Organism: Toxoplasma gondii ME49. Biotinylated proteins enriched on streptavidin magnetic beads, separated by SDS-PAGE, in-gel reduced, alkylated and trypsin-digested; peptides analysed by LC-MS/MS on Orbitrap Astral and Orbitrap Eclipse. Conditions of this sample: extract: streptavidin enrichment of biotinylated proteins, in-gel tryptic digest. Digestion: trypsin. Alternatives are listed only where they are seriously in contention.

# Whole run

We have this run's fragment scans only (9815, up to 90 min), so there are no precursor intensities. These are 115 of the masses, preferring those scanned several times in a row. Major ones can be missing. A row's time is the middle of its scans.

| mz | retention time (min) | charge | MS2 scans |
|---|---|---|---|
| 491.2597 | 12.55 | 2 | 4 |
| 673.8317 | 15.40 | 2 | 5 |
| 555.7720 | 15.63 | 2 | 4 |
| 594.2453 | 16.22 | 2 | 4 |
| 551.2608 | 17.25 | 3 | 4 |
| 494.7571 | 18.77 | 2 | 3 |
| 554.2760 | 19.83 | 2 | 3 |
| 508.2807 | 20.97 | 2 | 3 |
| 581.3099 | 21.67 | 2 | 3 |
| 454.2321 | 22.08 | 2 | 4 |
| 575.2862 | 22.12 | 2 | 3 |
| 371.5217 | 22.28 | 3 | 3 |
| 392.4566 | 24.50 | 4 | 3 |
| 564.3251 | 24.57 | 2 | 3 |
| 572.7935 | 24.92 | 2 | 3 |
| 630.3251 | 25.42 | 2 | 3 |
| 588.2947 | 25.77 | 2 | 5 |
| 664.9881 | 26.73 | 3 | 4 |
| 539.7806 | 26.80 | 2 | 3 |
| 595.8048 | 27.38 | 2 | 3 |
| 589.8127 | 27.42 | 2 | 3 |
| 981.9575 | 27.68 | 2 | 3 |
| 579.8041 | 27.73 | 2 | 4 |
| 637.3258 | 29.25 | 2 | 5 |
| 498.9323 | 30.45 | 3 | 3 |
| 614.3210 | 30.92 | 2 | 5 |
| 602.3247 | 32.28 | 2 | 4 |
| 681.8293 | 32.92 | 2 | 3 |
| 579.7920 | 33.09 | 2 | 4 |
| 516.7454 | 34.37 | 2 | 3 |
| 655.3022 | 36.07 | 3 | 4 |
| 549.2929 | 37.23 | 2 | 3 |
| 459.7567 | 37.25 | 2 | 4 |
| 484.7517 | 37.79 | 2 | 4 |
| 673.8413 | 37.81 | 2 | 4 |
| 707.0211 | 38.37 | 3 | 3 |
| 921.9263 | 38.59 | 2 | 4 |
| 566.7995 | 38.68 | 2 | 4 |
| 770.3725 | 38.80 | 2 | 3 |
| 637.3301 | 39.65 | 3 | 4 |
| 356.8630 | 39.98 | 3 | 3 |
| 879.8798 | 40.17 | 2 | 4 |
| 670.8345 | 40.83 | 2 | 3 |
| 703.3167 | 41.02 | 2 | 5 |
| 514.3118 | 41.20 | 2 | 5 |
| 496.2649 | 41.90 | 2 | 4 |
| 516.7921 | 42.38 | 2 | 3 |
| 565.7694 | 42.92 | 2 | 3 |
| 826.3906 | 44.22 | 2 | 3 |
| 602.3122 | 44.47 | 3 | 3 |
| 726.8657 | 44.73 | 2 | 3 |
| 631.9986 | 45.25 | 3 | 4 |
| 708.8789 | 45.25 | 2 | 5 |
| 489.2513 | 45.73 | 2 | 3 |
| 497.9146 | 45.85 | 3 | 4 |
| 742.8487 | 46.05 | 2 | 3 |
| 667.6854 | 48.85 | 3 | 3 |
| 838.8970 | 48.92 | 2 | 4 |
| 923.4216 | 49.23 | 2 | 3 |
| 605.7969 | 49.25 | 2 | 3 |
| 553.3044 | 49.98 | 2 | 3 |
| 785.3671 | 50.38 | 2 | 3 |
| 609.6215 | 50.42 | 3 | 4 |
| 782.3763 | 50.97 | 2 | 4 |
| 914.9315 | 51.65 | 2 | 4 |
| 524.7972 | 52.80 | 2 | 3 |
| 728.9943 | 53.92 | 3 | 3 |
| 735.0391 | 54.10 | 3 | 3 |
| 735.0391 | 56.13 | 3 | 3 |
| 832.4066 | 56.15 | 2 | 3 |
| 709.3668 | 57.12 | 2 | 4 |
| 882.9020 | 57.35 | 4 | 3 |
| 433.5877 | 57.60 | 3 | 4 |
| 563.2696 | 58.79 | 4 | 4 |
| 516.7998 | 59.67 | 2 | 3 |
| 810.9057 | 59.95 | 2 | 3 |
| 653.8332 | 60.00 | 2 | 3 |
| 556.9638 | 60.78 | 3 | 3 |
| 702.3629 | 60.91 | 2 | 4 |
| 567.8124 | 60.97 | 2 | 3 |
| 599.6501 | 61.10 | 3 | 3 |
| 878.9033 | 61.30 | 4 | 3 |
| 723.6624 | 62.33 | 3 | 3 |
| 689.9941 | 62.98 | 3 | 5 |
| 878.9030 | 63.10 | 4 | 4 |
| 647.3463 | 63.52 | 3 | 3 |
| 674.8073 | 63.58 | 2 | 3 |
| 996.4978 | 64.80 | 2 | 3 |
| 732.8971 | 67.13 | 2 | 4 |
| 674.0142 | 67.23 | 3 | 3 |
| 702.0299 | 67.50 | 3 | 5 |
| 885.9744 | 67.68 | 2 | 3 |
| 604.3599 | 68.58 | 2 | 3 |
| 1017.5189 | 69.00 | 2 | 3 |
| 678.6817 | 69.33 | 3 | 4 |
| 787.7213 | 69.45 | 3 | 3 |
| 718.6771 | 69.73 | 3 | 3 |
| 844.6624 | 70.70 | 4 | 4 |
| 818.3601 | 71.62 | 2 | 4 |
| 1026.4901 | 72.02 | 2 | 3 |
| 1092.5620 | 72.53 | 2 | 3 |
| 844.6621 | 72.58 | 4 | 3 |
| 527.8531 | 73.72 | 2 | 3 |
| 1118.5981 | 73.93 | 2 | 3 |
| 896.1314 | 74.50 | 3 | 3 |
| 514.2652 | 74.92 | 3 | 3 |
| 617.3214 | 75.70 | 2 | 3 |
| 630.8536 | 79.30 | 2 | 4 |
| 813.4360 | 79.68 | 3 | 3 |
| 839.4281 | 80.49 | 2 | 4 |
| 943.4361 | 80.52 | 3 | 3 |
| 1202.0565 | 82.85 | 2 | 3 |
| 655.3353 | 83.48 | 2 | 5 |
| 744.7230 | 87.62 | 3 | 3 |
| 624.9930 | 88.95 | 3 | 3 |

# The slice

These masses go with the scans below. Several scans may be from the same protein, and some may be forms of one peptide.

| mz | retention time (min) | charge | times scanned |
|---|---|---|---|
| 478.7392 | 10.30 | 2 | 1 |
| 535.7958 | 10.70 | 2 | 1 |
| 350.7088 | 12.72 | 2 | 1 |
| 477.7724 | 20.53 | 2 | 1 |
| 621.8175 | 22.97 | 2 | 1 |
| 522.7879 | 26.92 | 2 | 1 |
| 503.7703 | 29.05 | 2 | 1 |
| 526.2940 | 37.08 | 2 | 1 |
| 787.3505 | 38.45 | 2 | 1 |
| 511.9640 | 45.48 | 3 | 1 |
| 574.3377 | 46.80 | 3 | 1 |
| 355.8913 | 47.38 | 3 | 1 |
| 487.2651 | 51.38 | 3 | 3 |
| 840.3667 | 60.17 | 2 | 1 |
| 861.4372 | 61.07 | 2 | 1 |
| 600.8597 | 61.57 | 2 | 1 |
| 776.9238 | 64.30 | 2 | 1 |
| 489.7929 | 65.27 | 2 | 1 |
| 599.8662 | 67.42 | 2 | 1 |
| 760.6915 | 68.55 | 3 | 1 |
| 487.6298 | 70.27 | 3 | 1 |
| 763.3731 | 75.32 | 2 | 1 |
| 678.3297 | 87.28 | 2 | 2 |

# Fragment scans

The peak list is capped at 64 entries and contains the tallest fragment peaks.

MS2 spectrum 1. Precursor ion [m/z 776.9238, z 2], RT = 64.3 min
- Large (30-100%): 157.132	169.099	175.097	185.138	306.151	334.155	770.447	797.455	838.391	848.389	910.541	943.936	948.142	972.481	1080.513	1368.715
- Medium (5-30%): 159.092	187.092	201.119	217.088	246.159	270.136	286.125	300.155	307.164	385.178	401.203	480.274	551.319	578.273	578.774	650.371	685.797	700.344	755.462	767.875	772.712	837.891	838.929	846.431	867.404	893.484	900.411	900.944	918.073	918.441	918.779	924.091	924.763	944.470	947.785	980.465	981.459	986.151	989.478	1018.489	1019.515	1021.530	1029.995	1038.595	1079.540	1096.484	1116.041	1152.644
Plausible peptides:
- AIDTNQLFVAYAVK (confident)
Protein: Uncharacterized protein (TGME49_219710, S8FZD4)
Matched peaks: 551.319 = y5; 797.455 = y7; 910.541 = y8; 1038.595 = y9; 1152.644 = y10; 1368.715 = y12; 300.155 = b3; 401.203 = b4; 157.132 = a2

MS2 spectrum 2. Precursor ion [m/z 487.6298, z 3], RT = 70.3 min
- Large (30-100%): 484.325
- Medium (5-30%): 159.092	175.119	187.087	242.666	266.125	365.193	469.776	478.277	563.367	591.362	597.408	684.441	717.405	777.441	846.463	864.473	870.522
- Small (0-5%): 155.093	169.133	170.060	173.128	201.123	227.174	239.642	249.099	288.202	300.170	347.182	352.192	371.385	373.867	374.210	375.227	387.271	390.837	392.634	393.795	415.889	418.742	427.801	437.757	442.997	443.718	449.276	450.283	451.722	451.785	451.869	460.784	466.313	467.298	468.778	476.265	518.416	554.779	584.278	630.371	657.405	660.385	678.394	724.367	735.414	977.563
Plausible peptides:
- HQVILWSLPVLR (confident)
Protein: Uncharacterized protein (TGME49_219710, S8FZD4)
Matched peaks: 175.119 = y1; 288.202 = y2; 387.271 = y3; 484.325 = y4; 242.666 = y4++; 597.408 = y5; 684.441 = y6; 870.522 = y7; 266.125 = b2; 365.193 = b3; 478.277 = b4; 239.642 = b4++; 591.362 = b5; 777.441 = b6; 864.473 = b7; 977.563 = b8; 466.313 = y4-H2O; 467.298 = y4-NH3; 249.099 = b2-NH3; 347.182 = b3-H2O; 846.463 = b7-H2O; 450.283 = a4; 563.367 = a5; 173.128 = SL-CO internal; 201.123 = SL internal; 227.174 = IL internal; 300.170 = LW internal; 159.092 = immonium W

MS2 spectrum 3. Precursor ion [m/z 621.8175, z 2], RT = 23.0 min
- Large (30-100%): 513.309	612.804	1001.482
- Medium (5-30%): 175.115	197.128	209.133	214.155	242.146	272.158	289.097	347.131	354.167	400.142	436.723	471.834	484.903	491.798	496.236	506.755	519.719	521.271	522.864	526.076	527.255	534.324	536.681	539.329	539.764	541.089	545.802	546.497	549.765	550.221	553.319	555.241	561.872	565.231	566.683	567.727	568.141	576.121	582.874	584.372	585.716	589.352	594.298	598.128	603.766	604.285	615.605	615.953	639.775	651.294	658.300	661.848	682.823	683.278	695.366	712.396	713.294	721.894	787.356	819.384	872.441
Plausible peptides:
- QLEC(+57.02)QAPLQR (fairly confident)
Protein: Uncharacterized protein (TGME49_219710, S8FZD4)
Matched peaks: 175.115 = y1; 513.309 = y4; 712.396 = y6; 872.441 = y7; 436.723 = y7++; 1001.482 = y8; 242.146 = b2; 695.366 = y6-NH3; 354.167 = b3-NH3; 713.294 = b6-NH3; 214.155 = a2; 612.804 = parent-H2O++

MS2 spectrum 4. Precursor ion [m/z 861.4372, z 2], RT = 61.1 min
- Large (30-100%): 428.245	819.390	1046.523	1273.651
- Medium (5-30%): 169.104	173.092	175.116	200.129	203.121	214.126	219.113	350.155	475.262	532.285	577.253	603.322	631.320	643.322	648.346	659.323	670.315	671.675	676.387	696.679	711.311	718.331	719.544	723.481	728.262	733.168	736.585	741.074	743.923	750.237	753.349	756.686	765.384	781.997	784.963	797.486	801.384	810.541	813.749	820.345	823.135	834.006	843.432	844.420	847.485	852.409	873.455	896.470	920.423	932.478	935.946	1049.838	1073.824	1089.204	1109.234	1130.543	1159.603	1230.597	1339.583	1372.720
Plausible peptides:
- FAMVNINLTDAGTQAR (confident)
Protein: ENTH domain-containing protein (TGME49_214180, S8EZH1)
Matched peaks: 475.262 = y4; 532.285 = y5; 603.322 = y6; 819.390 = y8; 932.478 = y9; 1046.523 = y10; 1159.603 = y11; 1273.651 = y12; 1372.720 = y13; 219.113 = b2; 350.155 = b3; 801.384 = y8-H2O; 659.323 = b6-NH3

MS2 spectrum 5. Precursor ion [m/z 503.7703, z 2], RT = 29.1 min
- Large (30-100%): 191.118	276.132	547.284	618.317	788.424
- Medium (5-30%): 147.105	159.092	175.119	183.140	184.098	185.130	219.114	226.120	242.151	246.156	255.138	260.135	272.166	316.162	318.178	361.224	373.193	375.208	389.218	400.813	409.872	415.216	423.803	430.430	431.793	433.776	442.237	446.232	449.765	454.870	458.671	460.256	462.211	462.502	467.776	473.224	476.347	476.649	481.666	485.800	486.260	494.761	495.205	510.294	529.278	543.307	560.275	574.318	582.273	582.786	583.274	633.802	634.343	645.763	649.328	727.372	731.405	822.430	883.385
Plausible peptides:
- AFGLASSTPR (confident)
Protein: Ubiquitin carboxyl-terminal hydrolase family 2 protein (TGME49_289330, S8F383)
Matched peaks: 175.119 = y1; 618.317 = y6; 731.405 = y7; 788.424 = y8; 219.114 = b2; 276.132 = b3; 389.218 = b4; 460.256 = b5; 547.284 = b6; 442.237 = y4-H2O; 529.278 = b6-H2O; 191.118 = a2; 361.224 = a4; 494.761 = parent-H2O++; 185.130 = LA internal; 242.151 = GLA internal

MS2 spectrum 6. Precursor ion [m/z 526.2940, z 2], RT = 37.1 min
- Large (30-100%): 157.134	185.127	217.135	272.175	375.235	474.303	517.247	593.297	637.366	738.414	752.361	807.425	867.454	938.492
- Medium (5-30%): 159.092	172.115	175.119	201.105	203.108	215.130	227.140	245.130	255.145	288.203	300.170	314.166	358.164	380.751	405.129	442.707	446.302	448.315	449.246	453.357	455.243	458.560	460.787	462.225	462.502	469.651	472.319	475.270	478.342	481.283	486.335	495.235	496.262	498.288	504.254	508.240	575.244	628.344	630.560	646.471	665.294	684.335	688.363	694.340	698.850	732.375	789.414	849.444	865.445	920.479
Plausible peptides:
- LAETYVSLR (confident)
Protein: DNA replication licensing factor MCM6 (TGME49_219860, S8EUC0)
Matched peaks: 175.119 = y1; 288.203 = y2; 375.235 = y3; 474.303 = y4; 637.366 = y5; 738.414 = y6; 867.454 = y7; 938.492 = y8; 185.127 = b2; 849.444 = y7-H2O; 920.479 = y8-H2O; 157.134 = a2

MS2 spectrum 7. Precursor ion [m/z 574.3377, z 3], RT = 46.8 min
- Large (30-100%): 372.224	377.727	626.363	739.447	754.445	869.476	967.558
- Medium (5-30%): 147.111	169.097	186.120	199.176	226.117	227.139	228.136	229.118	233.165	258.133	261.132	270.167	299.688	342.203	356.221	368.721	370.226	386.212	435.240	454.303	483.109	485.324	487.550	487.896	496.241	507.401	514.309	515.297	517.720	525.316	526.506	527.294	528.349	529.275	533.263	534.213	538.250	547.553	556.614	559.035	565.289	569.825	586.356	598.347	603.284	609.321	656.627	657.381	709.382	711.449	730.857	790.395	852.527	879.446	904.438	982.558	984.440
Plausible peptides:
- LRGEAVILDPATLPQK (confident)
Protein: Cytochrome c oxidase subunit, putative (TGME49_209260, A0A125YN86)
Matched peaks: 147.111 = y1; 372.224 = y3; 586.356 = y5; 754.445 = y7; 377.727 = y7++; 869.476 = y8; 435.240 = y8++; 982.558 = y9; 527.294 = b5; 626.363 = b6; 739.447 = b7; 370.226 = b7++; 852.527 = b8; 967.558 = b9; 368.721 = y7-H2O++; 711.449 = a7; 169.097 = PA internal; 226.117 = PQ internal; 229.118 = LD internal; 342.203 = ILD internal

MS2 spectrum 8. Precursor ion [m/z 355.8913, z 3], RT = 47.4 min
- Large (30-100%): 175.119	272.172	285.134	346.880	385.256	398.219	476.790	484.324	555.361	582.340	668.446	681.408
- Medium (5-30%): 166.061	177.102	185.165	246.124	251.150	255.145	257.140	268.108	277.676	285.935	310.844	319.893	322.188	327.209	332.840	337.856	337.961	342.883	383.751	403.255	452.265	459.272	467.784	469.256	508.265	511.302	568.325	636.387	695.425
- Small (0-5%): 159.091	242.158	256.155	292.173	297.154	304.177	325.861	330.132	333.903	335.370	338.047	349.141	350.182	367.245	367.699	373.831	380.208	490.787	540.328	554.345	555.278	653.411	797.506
Plausible peptides:
- IFHLAVLPR (confident)
Protein: Ubiquitin carboxyl-terminal hydrolase family 2 protein (TGME49_289330, S8F383)
Matched peaks: 175.119 = y1; 272.172 = y2; 385.256 = y3; 484.324 = y4; 555.361 = y5; 668.446 = y6; 403.255 = y7++; 476.790 = y8++; 398.219 = b3; 511.302 = b4; 256.155 = b4++; 582.340 = b5; 681.408 = b6; 255.145 = y2-NH3; 367.245 = y3-H2O; 380.208 = b3-H2O; 554.345 = a5; 653.411 = a6; 251.150 = HL internal; 257.140 = FH-CO internal; 285.134 = FH internal; 322.188 = HLA internal; 469.256 = FHLA internal

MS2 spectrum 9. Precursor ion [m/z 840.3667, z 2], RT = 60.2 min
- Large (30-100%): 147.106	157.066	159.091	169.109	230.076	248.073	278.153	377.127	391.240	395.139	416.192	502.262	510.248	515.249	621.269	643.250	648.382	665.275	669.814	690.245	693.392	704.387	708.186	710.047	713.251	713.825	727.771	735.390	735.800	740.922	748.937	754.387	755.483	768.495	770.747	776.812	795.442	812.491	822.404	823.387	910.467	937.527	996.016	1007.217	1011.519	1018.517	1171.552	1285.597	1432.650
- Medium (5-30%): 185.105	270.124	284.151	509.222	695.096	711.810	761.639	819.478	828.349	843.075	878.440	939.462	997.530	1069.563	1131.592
Plausible peptides:
- C(+57.02)SFNC(+57.02)TDYLQIMK (confident)
Protein: ENTH domain-containing protein (TGME49_214180, S8EZH1)
Matched peaks: 278.153 = y2; 391.240 = y3; 795.442 = y6; 910.467 = y7; 1011.519 = y8; 1171.552 = y9; 1285.597 = y10; 1432.650 = y11; 248.073 = b2; 395.139 = b3; 502.262 = y4-NH3; 377.127 = b3-H2O

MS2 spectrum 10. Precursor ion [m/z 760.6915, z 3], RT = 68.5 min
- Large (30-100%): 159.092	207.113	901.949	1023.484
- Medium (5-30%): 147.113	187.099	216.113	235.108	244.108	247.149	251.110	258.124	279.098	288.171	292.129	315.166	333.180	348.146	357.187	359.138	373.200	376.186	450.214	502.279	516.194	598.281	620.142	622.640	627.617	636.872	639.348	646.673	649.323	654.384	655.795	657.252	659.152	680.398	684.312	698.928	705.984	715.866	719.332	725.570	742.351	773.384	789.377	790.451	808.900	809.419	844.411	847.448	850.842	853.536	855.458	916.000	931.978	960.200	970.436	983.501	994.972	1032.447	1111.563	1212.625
Plausible peptides:
- SFGWDAADAFTQQDTHELLK (confident)
Protein: Ubiquitin carboxyl-terminal hydrolase family 2 protein (TGME49_289330, S8F383)
Matched peaks: 147.113 = y1; 855.458 = y7; 1111.563 = y9; 1212.625 = y10; 715.866 = y12++; 773.384 = y13++; 808.900 = y14++; 844.411 = y15++; 994.972 = y17++; 1023.484 = y18++; 235.108 = b2; 292.129 = b3; 207.113 = a2; 216.113 = GW-CO internal; 244.108 = GW internal; 359.138 = GWD internal; 159.092 = immonium W

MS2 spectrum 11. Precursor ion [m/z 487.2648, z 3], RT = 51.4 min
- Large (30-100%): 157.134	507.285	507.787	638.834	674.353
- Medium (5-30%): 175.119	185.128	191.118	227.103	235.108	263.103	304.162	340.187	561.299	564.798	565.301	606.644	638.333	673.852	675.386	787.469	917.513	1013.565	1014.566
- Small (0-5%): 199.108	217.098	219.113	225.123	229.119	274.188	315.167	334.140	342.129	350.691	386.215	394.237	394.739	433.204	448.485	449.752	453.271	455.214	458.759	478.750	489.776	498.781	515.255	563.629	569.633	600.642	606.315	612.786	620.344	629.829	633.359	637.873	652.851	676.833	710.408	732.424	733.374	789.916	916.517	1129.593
Plausible peptides:
- LAFDPELLKEER (confident)
Protein: ENTH domain-containing protein (TGME49_214180, S8EZH1)
Matched peaks: 175.119 = y1; 304.162 = y2; 433.204 = y3; 561.299 = y4; 787.469 = y6; 394.237 = y6++; 916.517 = y7; 458.759 = y7++; 1013.565 = y8; 507.285 = y8++; 564.798 = y9++; 638.333 = y10++; 673.852 = y11++; 185.128 = b2; 449.752 = y7-H2O++; 157.134 = a2; 191.118 = AF-CO internal; 199.108 = PE-CO internal; 219.113 = AF internal; 227.103 = PE internal; 235.108 = FD-CO internal; 263.103 = FD internal; 334.140 = AFD internal; 340.187 = PEL internal; 342.129 = DPE internal; 453.271 = PELL internal; 455.214 = DPEL internal; 710.408 = PELLKE internal; 1014.566 = y8 13C

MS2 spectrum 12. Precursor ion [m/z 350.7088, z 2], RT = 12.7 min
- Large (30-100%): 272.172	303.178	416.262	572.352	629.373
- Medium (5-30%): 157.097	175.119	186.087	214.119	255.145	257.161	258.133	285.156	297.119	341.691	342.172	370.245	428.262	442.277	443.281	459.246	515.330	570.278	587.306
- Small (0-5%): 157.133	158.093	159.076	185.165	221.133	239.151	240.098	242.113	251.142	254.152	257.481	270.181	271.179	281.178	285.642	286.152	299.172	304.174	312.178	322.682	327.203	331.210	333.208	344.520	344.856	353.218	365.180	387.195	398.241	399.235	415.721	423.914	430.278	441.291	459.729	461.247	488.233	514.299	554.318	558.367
Plausible peptides:
- AGGVLGAR (confident)
Protein: Ubiquitin carboxyl-terminal hydrolase family 2 protein (TGME49_289330, S8F383)
Matched peaks: 175.119 = y1; 303.178 = y3; 416.262 = y4; 515.330 = y5; 572.352 = y6; 629.373 = y7; 186.087 = b3; 285.156 = b4; 398.241 = b5; 286.152 = y3-NH3; 399.235 = y4-NH3; 158.093 = a3; 257.161 = a4; 370.245 = a5; 157.097 = GV internal; 214.119 = GGV internal; 270.181 = GVL internal; 327.203 = GGVL internal

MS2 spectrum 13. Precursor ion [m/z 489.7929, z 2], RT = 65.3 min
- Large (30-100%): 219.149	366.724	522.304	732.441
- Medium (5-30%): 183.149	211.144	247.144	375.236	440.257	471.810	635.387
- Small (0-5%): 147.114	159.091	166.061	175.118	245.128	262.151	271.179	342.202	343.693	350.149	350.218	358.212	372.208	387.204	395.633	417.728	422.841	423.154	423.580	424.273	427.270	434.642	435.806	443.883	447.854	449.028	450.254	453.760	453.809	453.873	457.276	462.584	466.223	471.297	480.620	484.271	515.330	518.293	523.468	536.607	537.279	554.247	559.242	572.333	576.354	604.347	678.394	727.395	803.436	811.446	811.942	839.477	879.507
Plausible peptides:
- VFPLFLSR (confident)
Protein: Uncharacterized protein (TGME49_219710, S8FZD4)
Matched peaks: 175.118 = y1; 262.151 = y2; 375.236 = y3; 522.304 = y4; 635.387 = y5; 732.441 = y6; 366.724 = y6++; 879.507 = y7; 440.257 = y7++; 247.144 = b2; 457.276 = b4; 604.347 = b5; 245.128 = y2-NH3; 358.212 = y3-NH3; 219.149 = a2; 576.354 = a5; 183.149 = PL-CO internal; 211.144 = PL internal; 471.297 = PLFL internal

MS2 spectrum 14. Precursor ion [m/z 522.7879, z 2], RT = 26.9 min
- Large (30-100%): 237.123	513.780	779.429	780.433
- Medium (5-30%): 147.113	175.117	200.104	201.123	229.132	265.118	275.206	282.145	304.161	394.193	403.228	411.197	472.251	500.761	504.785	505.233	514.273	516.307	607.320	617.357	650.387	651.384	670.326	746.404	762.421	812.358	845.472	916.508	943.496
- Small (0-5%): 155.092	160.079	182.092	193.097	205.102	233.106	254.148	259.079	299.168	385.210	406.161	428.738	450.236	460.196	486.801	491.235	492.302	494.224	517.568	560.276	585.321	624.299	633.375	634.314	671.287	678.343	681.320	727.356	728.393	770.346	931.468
Plausible peptides:
- QAVETLVER (confident)
Protein: Peptidase c13 family protein (TGME49_252440, A0A125YT52)
Matched peaks: 175.117 = y1; 304.161 = y2; 403.228 = y3; 516.307 = y4; 617.357 = y5; 746.404 = y6; 845.472 = y7; 916.508 = y8; 200.104 = b2; 299.168 = b3; 728.393 = y6-H2O; 182.092 = b2-H2O; 282.145 = b3-NH3; 513.780 = parent-H2O++; 514.273 = parent-NH3++

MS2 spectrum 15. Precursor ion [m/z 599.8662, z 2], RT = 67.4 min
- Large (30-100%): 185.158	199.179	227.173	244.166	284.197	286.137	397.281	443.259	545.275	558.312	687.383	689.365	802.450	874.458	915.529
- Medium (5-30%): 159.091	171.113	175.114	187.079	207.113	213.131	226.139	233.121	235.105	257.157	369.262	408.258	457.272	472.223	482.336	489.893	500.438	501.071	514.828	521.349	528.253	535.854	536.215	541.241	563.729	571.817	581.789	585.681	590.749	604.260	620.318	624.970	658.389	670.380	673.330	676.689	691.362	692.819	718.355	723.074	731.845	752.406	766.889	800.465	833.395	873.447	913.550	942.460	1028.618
Plausible peptides:
- GILLLMTGGVPK (confident)
Protein: DNA replication licensing factor MCM6 (TGME49_219860, S8EUC0)
Matched peaks: 244.166 = y2; 457.272 = y5; 689.365 = y7; 802.450 = y8; 915.529 = y9; 1028.618 = y10; 171.113 = b2; 284.197 = b3; 397.281 = b4

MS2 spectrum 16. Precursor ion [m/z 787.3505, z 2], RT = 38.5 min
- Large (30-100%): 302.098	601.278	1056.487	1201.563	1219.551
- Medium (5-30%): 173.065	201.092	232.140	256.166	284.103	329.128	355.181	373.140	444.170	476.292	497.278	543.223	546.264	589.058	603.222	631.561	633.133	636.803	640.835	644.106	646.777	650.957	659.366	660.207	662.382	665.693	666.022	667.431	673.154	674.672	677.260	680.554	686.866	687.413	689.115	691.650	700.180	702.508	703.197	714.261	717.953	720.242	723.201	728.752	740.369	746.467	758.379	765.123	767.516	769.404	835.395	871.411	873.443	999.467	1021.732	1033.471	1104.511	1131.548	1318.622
Plausible peptides:
- DGEAPAC(+57.02)DVLQADGR (confident)
Protein: Uncharacterized protein (TGME49_219710, S8FZD4)
Matched peaks: 232.140 = y2; 546.264 = y5; 873.443 = y8; 1033.471 = y9; 1104.511 = y10; 1201.563 = y11; 636.803 = y12++; 302.098 = b3; 329.128 = PAC(+57.02) internal; 543.223 = PAC(+57.02)DV internal

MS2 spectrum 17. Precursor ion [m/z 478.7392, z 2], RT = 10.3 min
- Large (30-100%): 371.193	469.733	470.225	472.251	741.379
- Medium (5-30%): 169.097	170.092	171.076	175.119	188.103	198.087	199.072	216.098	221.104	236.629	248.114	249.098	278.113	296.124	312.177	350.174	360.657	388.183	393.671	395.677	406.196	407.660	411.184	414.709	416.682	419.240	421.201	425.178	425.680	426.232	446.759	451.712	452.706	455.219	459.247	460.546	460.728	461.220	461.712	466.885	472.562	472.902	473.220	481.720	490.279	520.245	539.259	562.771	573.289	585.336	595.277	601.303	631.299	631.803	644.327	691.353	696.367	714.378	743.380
Plausible peptides:
- QSPANFHR (confident)
Protein: ENTH domain-containing protein (TGME49_214180, S8EZH1)
Matched peaks: 175.119 = y1; 312.177 = y2; 459.247 = y3; 573.289 = y4; 644.327 = y5; 741.379 = y6; 371.193 = y6++; 414.709 = y7++; 216.098 = b2; 406.196 = y7-NH3++; 198.087 = b2-H2O; 199.072 = b2-NH3; 296.124 = b3-NH3; 188.103 = a2; 469.733 = parent-H2O++; 470.225 = parent-NH3++; 169.097 = PA internal

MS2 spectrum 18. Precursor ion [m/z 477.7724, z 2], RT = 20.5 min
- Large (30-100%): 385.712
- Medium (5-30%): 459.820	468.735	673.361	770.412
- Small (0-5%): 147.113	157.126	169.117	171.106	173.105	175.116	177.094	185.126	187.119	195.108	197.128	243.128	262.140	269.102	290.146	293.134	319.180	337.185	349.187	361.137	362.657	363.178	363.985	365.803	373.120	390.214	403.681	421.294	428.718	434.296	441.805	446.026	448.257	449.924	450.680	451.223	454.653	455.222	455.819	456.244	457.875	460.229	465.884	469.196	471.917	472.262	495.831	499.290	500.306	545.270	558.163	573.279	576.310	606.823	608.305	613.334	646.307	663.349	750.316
Plausible peptides:
- LAPPVSAGSR (confident)
Protein: Uncharacterized protein (TGME49_219710, S8FZD4)
Matched peaks: 175.116 = y1; 390.214 = y4; 576.310 = y6; 673.361 = y7; 337.185 = y7++; 770.412 = y8; 385.712 = y8++; 185.126 = b2; 197.128 = PV internal

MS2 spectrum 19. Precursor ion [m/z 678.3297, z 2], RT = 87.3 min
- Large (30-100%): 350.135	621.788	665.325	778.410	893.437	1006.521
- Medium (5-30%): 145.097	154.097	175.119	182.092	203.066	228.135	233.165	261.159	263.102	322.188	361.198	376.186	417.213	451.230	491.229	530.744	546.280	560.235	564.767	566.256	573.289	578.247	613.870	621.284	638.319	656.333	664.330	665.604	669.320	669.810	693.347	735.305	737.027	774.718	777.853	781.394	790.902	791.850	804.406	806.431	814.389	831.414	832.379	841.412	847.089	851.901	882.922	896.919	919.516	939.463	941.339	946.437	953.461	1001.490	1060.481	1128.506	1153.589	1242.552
Plausible peptides:
- SDFLDLVDEFR (confident)
Protein: Uncharacterized protein (TGME49_219710, S8FZD4)
Matched peaks: 175.119 = y1; 322.188 = y2; 451.230 = y3; 566.256 = y4; 665.325 = y5; 778.410 = y6; 893.437 = y7; 1006.521 = y8; 1153.589 = y9; 203.066 = b2; 350.135 = b3; 578.247 = b5; 560.235 = b5-H2O; 669.320 = parent-H2O++; 669.810 = parent-NH3++; 233.165 = FL-CO internal; 261.159 = FL internal; 263.102 = DF internal; 376.186 = DFL internal

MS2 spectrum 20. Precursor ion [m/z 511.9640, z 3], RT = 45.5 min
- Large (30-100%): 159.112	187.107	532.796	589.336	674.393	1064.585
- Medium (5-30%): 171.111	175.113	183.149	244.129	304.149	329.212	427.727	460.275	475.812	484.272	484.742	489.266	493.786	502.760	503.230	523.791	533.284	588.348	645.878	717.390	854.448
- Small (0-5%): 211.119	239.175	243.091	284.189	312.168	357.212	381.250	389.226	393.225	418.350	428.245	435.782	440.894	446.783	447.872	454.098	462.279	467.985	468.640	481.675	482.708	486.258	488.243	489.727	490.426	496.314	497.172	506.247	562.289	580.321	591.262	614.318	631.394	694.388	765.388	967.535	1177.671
Plausible peptides:
- SVGILPIHEQITAR (confident)
Protein: Ubiquitin carboxyl-terminal hydrolase family 2 protein (TGME49_289330, S8F383)
Matched peaks: 588.348 = y5; 717.390 = y6; 854.448 = y7; 427.727 = y7++; 967.535 = y8; 484.272 = y8++; 1064.585 = y9; 532.796 = y9++; 1177.671 = y10; 589.336 = y10++; 645.878 = y11++; 674.393 = y12++; 187.107 = b2; 244.129 = b3; 357.212 = b4; 523.791 = y9-H2O++; 159.112 = a2; 171.111 = GI internal; 381.250 = GILP internal

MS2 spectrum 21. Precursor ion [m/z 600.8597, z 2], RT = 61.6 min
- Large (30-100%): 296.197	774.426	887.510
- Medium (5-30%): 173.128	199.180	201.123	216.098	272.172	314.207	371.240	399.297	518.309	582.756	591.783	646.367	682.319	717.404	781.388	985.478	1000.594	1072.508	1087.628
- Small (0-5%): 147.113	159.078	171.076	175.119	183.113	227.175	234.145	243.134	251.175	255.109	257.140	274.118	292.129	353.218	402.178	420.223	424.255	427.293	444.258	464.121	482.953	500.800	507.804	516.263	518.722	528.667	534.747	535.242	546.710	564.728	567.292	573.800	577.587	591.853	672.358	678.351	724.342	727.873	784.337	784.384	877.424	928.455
Plausible peptides:
- ISLIGAQFVPR (confident)
Protein: Uncharacterized protein (TGME49_219710, S8FZD4)
Matched peaks: 175.119 = y1; 272.172 = y2; 371.240 = y3; 518.309 = y4; 646.367 = y5; 717.404 = y6; 774.426 = y7; 887.510 = y8; 444.258 = y8++; 1000.594 = y9; 500.800 = y9++; 1087.628 = y10; 201.123 = b2; 314.207 = b3; 427.293 = b4; 183.113 = b2-H2O; 296.197 = b3-H2O; 173.128 = a2; 399.297 = a4; 591.853 = parent-H2O++; 199.180 = LI-CO internal; 227.175 = LI internal
Likely interfering peptide: GASGFVDFWSK, charge 2, m/z 600.79; its peaks: 147.113 = y1; 216.098 = b3; 234.145 = y2; 420.223 = y3; 567.292 = y4; 682.319 = y5; 781.388 = y6; 928.455 = y7; 985.478 = y8; 1072.508 = y9

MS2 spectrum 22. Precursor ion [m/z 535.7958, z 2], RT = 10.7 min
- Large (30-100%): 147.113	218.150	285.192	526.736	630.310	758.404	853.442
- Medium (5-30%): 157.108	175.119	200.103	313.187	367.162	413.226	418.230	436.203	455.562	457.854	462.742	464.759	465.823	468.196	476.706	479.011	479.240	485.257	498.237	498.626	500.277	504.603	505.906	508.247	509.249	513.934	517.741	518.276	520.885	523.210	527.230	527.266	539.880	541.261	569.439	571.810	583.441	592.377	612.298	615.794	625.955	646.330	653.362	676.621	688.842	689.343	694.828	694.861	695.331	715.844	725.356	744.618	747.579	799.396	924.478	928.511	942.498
Plausible peptides:
- AAGLKPDAEAK (confident)
Protein: Ubiquitin carboxyl-terminal hydrolase family 2 protein (TGME49_289330, S8F383)
Matched peaks: 147.113 = y1; 218.150 = y2; 418.230 = y4; 630.310 = y6; 758.404 = y7; 928.511 = y9; 464.759 = y9++; 500.277 = y10++; 200.103 = b3; 313.187 = b4; 653.362 = b7; 853.442 = b9; 924.478 = b10; 462.742 = b10++; 612.298 = y6-H2O; 285.192 = a4

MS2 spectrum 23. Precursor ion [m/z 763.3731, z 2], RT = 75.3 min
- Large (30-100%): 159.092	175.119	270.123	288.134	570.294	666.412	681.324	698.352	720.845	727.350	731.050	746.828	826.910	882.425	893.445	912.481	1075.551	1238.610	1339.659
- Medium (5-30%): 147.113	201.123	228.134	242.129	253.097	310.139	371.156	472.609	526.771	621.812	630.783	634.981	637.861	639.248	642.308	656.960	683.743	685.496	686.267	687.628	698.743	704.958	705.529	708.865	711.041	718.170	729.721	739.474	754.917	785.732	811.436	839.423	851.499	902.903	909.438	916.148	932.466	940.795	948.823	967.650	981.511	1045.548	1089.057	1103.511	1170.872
Plausible peptides:
- WTYYTLQFFEK (confident)
Protein: Peptidase c13 family protein (TGME49_252440, A0A125YT52)
Matched peaks: 147.113 = y1; 570.294 = y4; 698.352 = y5; 811.436 = y6; 912.481 = y7; 1075.551 = y8; 1238.610 = y9; 1339.659 = y10; 288.134 = b2; 1103.511 = b8; 681.324 = y5-NH3; 270.123 = b2-H2O; 159.092 = immonium W

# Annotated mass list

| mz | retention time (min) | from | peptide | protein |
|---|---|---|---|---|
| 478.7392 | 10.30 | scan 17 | QSPANFHR | ENTH domain-containing protein (S8EZH1) |
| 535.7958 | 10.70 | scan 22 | AAGLKPDAEAK | Ubiquitin carboxyl-terminal hydrolase family 2 protein (S8F383) |
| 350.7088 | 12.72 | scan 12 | AGGVLGAR | Ubiquitin carboxyl-terminal hydrolase family 2 protein (S8F383) |
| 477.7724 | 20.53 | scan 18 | LAPPVSAGSR | Uncharacterized protein (S8FZD4) |
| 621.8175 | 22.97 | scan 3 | QLEC(+57.02)QAPLQR | Uncharacterized protein (S8FZD4) |
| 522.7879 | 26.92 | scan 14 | QAVETLVER | Peptidase c13 family protein (A0A125YT52) |
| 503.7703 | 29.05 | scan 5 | AFGLASSTPR | Ubiquitin carboxyl-terminal hydrolase family 2 protein (S8F383) |
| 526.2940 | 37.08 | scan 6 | LAETYVSLR | DNA replication licensing factor MCM6 (S8EUC0) |
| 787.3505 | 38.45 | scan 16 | DGEAPAC(+57.02)DVLQADGR | Uncharacterized protein (S8FZD4) |
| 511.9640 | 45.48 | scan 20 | SVGILPIHEQITAR | Ubiquitin carboxyl-terminal hydrolase family 2 protein (S8F383) |
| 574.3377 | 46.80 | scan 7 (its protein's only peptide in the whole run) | LRGEAVILDPATLPQK | Cytochrome c oxidase subunit, putative (A0A125YN86) (rests on one peptide) |
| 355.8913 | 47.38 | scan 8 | IFHLAVLPR | Ubiquitin carboxyl-terminal hydrolase family 2 protein (S8F383) |
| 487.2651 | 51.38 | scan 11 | LAFDPELLKEER | ENTH domain-containing protein (S8EZH1) |
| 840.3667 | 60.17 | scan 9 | C(+57.02)SFNC(+57.02)TDYLQIMK | ENTH domain-containing protein (S8EZH1) |
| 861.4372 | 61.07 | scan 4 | FAMVNINLTDAGTQAR | ENTH domain-containing protein (S8EZH1) |
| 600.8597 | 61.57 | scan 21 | ISLIGAQFVPR | Uncharacterized protein (S8FZD4) |
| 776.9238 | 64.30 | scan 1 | AIDTNQLFVAYAVK | Uncharacterized protein (S8FZD4) |
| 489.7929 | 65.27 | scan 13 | VFPLFLSR | Uncharacterized protein (S8FZD4) |
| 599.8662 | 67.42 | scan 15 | GILLLMTGGVPK | DNA replication licensing factor MCM6 (S8EUC0) |
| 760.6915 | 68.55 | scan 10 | SFGWDAADAFTQQDTHELLK | Ubiquitin carboxyl-terminal hydrolase family 2 protein (S8F383) |
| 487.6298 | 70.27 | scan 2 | HQVILWSLPVLR | Uncharacterized protein (S8FZD4) |
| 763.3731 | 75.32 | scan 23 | WTYYTLQFFEK | Peptidase c13 family protein (A0A125YT52) |
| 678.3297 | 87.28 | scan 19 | SDFLDLVDEFR | Uncharacterized protein (S8FZD4) |

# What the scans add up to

- Scans 1, 2, 3, 13, 16, 18, 19 and 21: 8 peptides of Uncharacterized protein (TGME49_219710, S8FZD4). These scans cover residues 204-217, 286-295, 379-390, 540-550, 711-718, 834-848, 1542-1551 and 1836-1846 of its 1893 residues.
- Scans 4, 9, 11 and 17: 4 peptides of ENTH domain-containing protein (TGME49_214180, S8EZH1). These scans cover residues 68-80, 154-165, 252-259 and 475-490 of its 634 residues.
- Scans 5, 8, 10, 12, 20 and 22: 6 peptides of Ubiquitin carboxyl-terminal hydrolase family 2 protein (TGME49_289330, S8F383). These scans cover residues 242-251, 724-743, 1046-1059, 1130-1137, 1596-1606 and 1972-1980 of its 2297 residues.
- Scans 6 and 15: 2 peptides of DNA replication licensing factor MCM6 (TGME49_219860, S8EUC0). These scans cover residues 458-469 and 699-707 of its 972 residues.
- Scans 14 and 23: 2 peptides of Peptidase c13 family protein (TGME49_252440, A0A125YT52). These scans cover residues 312-322 and 563-571 of its 604 residues.